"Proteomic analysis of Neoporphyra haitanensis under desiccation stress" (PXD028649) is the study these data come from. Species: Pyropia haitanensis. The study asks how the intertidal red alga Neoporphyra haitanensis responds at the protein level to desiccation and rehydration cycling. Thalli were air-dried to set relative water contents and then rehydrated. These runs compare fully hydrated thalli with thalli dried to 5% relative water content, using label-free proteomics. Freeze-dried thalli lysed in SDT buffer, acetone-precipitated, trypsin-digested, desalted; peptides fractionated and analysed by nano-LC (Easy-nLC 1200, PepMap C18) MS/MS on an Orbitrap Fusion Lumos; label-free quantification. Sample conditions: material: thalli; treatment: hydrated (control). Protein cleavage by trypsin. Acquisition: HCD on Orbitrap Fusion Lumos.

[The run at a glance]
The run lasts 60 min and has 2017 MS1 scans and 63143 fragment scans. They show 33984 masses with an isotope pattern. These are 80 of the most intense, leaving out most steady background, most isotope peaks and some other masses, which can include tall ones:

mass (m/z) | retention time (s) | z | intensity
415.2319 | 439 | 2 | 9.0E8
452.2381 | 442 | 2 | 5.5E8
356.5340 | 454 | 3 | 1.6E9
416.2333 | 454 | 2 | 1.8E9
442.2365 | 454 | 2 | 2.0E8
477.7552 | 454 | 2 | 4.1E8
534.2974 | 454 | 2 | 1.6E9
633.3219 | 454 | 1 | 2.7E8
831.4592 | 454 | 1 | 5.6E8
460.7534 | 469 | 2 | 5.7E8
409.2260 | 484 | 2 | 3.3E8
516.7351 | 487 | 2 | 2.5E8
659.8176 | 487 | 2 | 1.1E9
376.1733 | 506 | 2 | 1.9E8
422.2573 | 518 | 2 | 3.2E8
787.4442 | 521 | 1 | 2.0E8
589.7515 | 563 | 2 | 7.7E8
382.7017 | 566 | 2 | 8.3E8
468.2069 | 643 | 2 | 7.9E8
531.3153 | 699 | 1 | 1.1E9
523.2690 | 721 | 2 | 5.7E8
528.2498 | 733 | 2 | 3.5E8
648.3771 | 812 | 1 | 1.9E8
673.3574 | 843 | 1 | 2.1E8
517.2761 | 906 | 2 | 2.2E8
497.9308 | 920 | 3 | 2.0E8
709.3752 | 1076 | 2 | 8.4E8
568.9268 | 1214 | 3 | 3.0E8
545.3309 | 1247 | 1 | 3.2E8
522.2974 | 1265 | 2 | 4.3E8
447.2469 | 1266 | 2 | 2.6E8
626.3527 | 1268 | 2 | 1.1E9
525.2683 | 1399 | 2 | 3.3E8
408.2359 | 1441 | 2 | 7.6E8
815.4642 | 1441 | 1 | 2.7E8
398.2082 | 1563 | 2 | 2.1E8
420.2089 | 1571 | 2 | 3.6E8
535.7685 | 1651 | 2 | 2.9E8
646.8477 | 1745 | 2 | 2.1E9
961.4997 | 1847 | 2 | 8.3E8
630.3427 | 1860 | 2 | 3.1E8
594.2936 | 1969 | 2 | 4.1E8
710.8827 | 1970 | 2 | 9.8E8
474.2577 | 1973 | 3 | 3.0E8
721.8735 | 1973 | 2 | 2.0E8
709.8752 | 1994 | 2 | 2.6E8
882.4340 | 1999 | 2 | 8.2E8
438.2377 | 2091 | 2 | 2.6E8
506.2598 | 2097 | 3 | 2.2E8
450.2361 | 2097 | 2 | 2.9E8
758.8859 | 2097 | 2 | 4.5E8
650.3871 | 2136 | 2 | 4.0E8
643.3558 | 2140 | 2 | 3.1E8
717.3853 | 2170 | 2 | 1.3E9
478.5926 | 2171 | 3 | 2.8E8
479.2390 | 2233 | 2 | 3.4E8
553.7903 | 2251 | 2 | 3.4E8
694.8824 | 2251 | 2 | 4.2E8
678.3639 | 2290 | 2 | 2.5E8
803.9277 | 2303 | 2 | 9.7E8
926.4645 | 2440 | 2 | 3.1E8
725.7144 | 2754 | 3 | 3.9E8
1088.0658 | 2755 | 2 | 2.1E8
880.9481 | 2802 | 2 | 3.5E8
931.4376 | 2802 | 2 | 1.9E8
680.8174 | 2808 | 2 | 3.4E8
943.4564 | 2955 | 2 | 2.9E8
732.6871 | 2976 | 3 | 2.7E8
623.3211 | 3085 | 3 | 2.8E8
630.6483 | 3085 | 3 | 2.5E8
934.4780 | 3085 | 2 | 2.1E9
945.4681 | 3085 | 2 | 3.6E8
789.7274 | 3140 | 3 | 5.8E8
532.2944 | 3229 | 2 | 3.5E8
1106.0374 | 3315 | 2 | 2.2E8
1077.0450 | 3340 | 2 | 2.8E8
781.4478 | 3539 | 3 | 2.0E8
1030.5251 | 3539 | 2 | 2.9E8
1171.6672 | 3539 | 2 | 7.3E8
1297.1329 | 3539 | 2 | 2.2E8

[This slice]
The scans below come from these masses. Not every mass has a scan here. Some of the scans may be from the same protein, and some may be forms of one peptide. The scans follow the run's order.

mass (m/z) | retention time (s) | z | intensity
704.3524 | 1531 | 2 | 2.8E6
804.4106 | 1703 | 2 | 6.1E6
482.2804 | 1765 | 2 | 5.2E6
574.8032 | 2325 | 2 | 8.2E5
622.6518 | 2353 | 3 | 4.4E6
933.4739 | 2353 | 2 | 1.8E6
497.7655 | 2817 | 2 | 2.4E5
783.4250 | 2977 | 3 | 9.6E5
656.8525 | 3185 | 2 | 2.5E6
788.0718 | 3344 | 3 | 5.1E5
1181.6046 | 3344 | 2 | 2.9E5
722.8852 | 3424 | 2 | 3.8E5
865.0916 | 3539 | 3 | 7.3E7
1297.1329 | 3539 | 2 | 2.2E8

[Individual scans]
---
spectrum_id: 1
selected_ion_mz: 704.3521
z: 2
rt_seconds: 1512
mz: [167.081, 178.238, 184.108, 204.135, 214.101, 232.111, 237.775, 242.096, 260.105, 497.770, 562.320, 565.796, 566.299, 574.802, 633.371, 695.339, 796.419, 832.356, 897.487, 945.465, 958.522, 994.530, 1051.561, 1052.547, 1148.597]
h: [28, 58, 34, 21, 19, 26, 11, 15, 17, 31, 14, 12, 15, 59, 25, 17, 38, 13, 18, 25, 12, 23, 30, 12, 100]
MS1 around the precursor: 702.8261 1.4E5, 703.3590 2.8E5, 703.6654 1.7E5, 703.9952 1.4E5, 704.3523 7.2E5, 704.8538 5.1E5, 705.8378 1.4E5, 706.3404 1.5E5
Assignment: QMPGPTYASSAIGK, probability 90%
Peaks accounted for: {"y2": 204.135, "y6": 562.320, "y8": 796.419, "y10": 994.530, "y10^2": 497.770, "y11": 1051.561, "y12": 1148.597, "y12^2": 574.802, "b2": 260.105, "y12-H2O^2": 565.796, "b2-H2O": 242.096, "a2": 232.111, "p-H2O^2": 695.339, "y12-H2O^2 13C": 566.299}

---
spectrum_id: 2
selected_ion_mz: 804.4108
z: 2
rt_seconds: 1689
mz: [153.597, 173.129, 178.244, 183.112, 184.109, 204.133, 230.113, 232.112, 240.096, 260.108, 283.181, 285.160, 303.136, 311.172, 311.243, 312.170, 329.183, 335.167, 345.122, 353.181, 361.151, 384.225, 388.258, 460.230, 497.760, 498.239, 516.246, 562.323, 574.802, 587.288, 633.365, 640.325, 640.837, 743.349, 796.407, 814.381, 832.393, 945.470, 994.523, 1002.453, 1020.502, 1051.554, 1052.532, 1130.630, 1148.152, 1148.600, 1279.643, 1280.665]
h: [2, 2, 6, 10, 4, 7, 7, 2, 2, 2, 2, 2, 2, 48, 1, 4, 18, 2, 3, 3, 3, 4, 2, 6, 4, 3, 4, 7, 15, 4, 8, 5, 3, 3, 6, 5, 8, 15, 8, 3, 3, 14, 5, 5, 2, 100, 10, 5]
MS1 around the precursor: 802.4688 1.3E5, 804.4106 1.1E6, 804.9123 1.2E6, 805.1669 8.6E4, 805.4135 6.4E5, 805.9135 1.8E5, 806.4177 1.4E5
Against scan 1, this peptide measures about 200.12 Da heavier. Recurring here: that scan's y2, y6, y10, y10^2, y11, y12 and y12^2. Moved by the same mass: that scan's b2 to 460.230 (b4 here).
Assignment: VTQMPGPTYASSAIGK, probability 99%
Peaks accounted for: {"y2": 204.133, "y4": 388.258, "y6": 562.323, "y7": 633.365, "y10": 994.523, "y10^2": 497.760, "y11": 1051.554, "y12": 1148.600, "y12^2": 574.802, "y13": 1279.643, "y13^2": 640.325, "b3": 329.183, "b4": 460.230, "b2-H2O": 183.112, "b3-H2O": 311.172, "a2": 173.129, "int. TQ": 230.113, "int. QM-CO": 232.112, "int. QM": 260.108, "int. PGPT": 353.181, "int. PGPTY": 516.246, "int. PGPTYA": 587.288}

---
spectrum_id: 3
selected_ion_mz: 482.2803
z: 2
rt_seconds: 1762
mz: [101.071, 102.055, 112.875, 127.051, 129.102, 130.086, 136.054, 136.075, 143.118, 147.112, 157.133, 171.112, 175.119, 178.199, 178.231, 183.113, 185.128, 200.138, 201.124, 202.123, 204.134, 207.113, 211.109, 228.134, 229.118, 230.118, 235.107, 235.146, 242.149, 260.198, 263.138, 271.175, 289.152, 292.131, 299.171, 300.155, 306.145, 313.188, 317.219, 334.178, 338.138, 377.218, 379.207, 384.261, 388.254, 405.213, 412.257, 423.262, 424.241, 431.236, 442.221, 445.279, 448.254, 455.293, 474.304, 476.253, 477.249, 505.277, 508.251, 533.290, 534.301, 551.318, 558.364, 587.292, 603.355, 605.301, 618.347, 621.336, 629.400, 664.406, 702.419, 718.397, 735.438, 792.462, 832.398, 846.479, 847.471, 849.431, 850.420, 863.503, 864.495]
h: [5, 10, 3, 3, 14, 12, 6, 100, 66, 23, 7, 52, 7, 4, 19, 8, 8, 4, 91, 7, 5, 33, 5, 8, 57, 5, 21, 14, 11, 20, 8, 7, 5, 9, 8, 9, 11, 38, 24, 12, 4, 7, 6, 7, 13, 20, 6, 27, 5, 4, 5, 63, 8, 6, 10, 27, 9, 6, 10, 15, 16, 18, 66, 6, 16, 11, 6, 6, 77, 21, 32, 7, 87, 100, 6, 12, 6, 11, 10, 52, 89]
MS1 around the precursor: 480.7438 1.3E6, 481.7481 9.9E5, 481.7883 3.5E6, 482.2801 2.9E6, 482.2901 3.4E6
Assignment: VEALQYIK, probability 99%
Peaks accounted for: {"y1": 147.112, "y2": 260.198, "y3": 423.262, "y4": 551.318, "y5": 664.406, "y6": 735.438, "y7": 864.495, "b2": 229.118, "b3": 300.155, "y1-H2O": 129.102, "y1-NH3": 130.086, "y4-NH3": 534.301, "y7-H2O": 846.479, "y7-NH3": 847.471, "b2-H2O": 211.109, "a2": 201.124, "int. ALQ": 313.188, "int. LQY": 405.213, "int. ALQY": 476.253, "imm Q": 101.071, "imm E": 102.055, "imm Y": 136.075}

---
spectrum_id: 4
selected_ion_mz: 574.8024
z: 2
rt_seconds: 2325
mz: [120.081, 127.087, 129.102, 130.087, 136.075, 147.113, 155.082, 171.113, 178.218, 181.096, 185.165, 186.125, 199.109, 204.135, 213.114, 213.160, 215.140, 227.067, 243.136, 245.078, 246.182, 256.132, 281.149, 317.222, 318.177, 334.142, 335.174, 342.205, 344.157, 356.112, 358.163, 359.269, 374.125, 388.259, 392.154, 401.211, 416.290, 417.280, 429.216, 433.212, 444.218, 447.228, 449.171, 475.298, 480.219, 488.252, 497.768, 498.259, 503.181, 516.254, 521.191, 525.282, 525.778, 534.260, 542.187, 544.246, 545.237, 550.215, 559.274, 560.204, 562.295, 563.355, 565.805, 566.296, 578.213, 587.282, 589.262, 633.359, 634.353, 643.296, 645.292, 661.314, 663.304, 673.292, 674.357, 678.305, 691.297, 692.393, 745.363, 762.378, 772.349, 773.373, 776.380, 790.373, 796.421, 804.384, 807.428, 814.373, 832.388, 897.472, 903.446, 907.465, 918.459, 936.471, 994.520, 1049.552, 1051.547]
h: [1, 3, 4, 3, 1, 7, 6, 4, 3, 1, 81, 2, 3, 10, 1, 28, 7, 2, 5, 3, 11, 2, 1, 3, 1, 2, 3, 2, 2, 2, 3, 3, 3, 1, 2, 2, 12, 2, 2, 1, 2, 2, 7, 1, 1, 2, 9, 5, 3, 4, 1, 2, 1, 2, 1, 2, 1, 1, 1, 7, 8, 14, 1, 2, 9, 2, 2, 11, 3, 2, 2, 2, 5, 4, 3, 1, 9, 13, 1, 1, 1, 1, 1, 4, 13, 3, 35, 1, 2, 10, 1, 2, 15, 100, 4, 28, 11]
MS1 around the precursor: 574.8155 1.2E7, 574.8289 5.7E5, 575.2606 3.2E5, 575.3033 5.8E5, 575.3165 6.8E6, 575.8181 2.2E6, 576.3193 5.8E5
Compared with scan 1, the neutral mass is about 259.10 Da lighter. The peaks in common include that scan's y2, y8, y10, y10^2 and y11.
Assignment: PGPTYASSAIGK, probability 99%
Peaks accounted for: {"y1": 147.113, "y2": 204.135, "y3": 317.222, "y4": 388.259, "y7": 633.359, "y8": 796.421, "y9": 897.472, "y10": 994.520, "y10^2": 497.768, "y11": 1051.547, "b2": 155.082, "b5": 516.254, "b6": 587.282, "b9": 832.388, "y1-H2O": 129.102, "y1-NH3": 130.087, "y2-H2O": 186.125, "b4-H2O": 335.174, "b9-H2O": 814.373, "a2": 127.087, "a5": 488.252, "p-H2O^2": 565.805, "p-NH3^2": 566.296, "imm Y": 136.075}

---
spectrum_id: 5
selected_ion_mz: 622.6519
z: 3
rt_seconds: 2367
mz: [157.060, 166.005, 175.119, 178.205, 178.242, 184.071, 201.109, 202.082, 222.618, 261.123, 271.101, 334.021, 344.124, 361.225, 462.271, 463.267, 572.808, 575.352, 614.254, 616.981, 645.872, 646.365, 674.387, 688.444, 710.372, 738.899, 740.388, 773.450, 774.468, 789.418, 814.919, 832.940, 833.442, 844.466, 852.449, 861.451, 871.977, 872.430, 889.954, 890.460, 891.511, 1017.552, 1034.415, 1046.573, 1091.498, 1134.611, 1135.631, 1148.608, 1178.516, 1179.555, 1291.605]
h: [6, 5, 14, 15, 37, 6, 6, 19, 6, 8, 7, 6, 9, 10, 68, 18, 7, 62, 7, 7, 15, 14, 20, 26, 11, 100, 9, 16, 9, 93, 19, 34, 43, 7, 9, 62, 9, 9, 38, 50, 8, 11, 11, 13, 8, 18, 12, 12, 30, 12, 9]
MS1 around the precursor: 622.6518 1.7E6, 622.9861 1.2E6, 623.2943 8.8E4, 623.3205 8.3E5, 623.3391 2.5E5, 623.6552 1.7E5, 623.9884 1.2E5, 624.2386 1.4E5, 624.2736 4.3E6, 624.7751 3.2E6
Assignment: SGGSTGERPFSDIITSVR, probability 99%
Peaks accounted for: {"y1": 175.119, "y3": 361.225, "y4": 462.271, "y5": 575.352, "y6": 688.444, "y10": 1134.611, "y11^2": 645.872, "y12^2": 710.372, "y13^2": 738.899, "y14^2": 789.418, "y15^2": 832.940, "y16^2": 861.451, "y17^2": 889.954, "b3": 202.082, "b12": 1178.516, "b13": 1291.605, "y16-H2O^2": 852.449, "b3-H2O": 184.071, "b4-H2O": 271.101, "p-NH3^3": 616.981, "y15^2 13C": 833.442, "y17^2 13C": 890.460}

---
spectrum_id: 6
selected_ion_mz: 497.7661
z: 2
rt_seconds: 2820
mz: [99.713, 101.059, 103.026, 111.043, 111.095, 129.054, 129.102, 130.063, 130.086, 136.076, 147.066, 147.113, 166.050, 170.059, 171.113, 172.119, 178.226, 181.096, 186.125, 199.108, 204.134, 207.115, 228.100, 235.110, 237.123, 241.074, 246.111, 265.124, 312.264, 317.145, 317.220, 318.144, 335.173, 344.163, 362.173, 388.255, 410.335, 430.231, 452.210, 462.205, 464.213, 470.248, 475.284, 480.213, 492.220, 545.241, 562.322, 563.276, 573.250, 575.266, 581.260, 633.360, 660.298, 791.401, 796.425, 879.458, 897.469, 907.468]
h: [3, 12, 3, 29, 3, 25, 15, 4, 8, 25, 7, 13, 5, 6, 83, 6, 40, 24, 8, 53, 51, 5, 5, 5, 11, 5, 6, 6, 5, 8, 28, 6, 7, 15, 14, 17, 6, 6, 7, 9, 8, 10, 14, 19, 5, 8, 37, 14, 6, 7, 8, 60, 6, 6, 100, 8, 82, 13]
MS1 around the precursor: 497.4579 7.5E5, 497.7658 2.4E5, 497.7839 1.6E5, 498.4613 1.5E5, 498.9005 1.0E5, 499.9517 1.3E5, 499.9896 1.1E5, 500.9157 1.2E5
Against scan 4, this peptide measures about 154.07 Da lighter. The peaks in common include that scan's y1, y2, y3, y4, y7, y8 and y9. Moved by the same mass: that scan's b5 to 362.173 (b3 here).
Assignment: PTYASSAIGK, probability 99%
Peaks accounted for: {"y1": 147.113, "y2": 204.134, "y3": 317.220, "y4": 388.255, "y5": 475.284, "y6": 562.322, "y7": 633.360, "y8": 796.425, "y9": 897.469, "b2": 199.108, "b3": 362.173, "b8": 791.401, "y1-H2O": 129.102, "y1-NH3": 130.086, "y2-H2O": 186.125, "y9-H2O": 879.458, "b2-H2O": 181.096, "b3-H2O": 344.163, "b7-H2O": 660.298, "a2": 171.113, "int. YA-CO": 207.115, "int. ASS-H2O": 228.100, "int. YA": 235.110, "int. ASS": 246.111, "int. ASSA": 317.145, "imm Y": 136.076}

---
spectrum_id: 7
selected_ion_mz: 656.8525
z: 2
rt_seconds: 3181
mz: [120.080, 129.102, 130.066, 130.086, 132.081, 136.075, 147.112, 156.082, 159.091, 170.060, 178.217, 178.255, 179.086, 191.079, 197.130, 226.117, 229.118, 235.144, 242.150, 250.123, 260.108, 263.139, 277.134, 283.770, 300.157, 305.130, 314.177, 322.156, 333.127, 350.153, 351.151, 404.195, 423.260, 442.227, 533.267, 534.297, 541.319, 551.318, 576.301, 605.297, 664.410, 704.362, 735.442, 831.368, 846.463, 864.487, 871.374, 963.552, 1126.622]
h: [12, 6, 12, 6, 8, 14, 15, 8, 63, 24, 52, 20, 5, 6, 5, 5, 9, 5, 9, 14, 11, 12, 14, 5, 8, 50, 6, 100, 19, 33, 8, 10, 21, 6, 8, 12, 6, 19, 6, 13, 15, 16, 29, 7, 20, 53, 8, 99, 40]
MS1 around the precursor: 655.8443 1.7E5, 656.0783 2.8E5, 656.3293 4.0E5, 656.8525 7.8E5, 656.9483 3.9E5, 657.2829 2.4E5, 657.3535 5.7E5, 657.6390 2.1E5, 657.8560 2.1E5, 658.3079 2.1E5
Compared with scan 3, the neutral mass is about 349.14 Da heavier. Shared peaks include scan 3's y1, y3, y4, y5, y6 and y7.
Assignment: WYVEALQYIK, probability 99%
Peaks accounted for: {"y1": 147.112, "y3": 423.260, "y4": 551.318, "y5": 664.410, "y6": 735.442, "y7": 864.487, "y8": 963.552, "y9": 1126.622, "b2": 350.153, "y1-H2O": 129.102, "y1-NH3": 130.086, "y4-NH3": 534.297, "y7-H2O": 846.463, "a2": 322.156, "int. VE": 229.118, "int. YV-CO": 235.144, "int. LQ": 242.150, "int. YV": 263.139, "int. VEA": 300.157, "int. EALQ": 442.227, "imm Y": 136.075, "imm W": 159.091}

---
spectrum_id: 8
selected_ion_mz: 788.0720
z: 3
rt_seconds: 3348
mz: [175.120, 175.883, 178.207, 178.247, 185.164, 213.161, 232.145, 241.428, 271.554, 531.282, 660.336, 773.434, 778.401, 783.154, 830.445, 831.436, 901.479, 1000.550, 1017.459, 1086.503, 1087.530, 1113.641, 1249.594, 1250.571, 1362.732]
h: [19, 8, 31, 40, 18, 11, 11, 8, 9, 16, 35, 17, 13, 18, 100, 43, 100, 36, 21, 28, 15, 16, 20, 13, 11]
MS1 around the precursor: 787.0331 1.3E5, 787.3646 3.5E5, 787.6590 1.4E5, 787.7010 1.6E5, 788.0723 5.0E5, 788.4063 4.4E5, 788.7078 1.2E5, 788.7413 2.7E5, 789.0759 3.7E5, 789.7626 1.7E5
Assignment: LVVGATGPM(+15.99)DEYLVAGLEEINR, probability 90%
Peaks accounted for: {"y1": 175.120, "y5": 660.336, "y7": 830.445, "y8": 901.479, "y9": 1000.550, "y10": 1113.641, "b2": 213.161, "b12": 1249.594, "a2": 185.164}

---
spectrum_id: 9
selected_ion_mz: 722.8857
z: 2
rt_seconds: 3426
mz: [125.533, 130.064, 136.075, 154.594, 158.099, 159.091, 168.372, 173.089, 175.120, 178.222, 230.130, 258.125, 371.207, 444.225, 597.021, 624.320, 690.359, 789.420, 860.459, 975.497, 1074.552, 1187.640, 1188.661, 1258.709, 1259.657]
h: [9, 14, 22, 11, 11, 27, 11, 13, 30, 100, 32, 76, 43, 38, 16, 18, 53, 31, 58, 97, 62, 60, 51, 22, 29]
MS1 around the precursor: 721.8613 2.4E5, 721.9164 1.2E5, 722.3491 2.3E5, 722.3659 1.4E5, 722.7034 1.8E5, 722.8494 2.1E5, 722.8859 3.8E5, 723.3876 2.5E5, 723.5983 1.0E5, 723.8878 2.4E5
Assignment: WALVDAVFVGPDR, probability 99%
Peaks accounted for: {"y1": 175.120, "y4": 444.225, "y6": 690.359, "y7": 789.420, "y8": 860.459, "y9": 975.497, "y10": 1074.552, "y11": 1187.640, "b2": 258.125, "b3": 371.207, "a2": 230.130, "imm W": 159.091}

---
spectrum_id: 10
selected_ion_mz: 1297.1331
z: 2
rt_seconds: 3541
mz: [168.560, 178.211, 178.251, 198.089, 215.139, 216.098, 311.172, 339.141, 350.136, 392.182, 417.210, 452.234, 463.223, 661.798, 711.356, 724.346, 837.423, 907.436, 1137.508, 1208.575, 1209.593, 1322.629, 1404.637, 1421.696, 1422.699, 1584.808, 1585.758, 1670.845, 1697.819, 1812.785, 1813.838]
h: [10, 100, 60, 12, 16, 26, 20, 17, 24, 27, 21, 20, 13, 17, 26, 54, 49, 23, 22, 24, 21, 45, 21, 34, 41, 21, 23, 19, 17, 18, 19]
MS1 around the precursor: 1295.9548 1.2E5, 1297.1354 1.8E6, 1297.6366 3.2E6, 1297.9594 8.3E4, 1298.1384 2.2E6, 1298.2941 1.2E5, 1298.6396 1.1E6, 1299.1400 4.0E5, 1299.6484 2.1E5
Assignment: GSHGLSGQIGNEANVYLDYAINTLS, probability 90%
Peaks accounted for: {"y14": 1585.758, "b4": 339.141, "b5": 452.234, "b8": 724.346, "b9": 837.423, "b12": 1137.508, "b13": 1208.575, "b14": 1322.629, "b14^2": 661.798, "b15": 1421.696, "b15^2": 711.356, "b17": 1697.819, "b15-NH3": 1404.637, "int. NT-H2O": 198.089, "int. TL": 215.139, "int. NT": 216.098, "int. DYA": 350.136, "int. YLD": 392.182, "int. LDYA": 463.223, "b15 13C": 1422.699}

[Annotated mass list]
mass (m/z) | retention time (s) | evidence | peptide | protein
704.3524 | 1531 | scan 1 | QMPGPTYASSAIGK | cpcA
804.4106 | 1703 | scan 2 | VTQMPGPTYASSAIGK | cpcA
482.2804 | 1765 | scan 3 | VEALQYIK | cpcA
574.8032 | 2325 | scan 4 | PGPTYASSAIGK | cpcA
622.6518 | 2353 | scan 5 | SGGSTGERPFSDIITSVR | psbE
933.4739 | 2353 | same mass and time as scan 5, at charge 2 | SGGSTGERPFSDIITSVR | psbE
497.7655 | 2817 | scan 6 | PTYASSAIGK | cpcA
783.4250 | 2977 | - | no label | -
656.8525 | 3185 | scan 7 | WYVEALQYIK | cpcA
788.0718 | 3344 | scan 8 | LVVGATGPM(+15.99)DEYLVAGLEEINR | cpcA
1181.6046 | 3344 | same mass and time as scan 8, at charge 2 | LVVGATGPM(+15.99)DEYLVAGLEEINR | cpcA
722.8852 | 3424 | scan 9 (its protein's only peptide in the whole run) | WALVDAVFVGPDR | Uncharacterized protein (A0ACC3CAJ8) (rests on one peptide)
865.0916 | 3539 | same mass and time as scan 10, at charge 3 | GSHGLSGQIGNEANVYLDYAINTLS | cpcA
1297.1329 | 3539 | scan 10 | GSHGLSGQIGNEANVYLDYAINTLS | cpcA

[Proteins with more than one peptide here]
- Scans 1, 2, 3, 4, 6, 7, 8 and 10: 8 peptides of C-phycocyanin alpha chain (cpcA, Q1XDA9, Pyropia yezoensis). These scans cover residues 66-81, 99-120 and 128-162 of its 162 residues.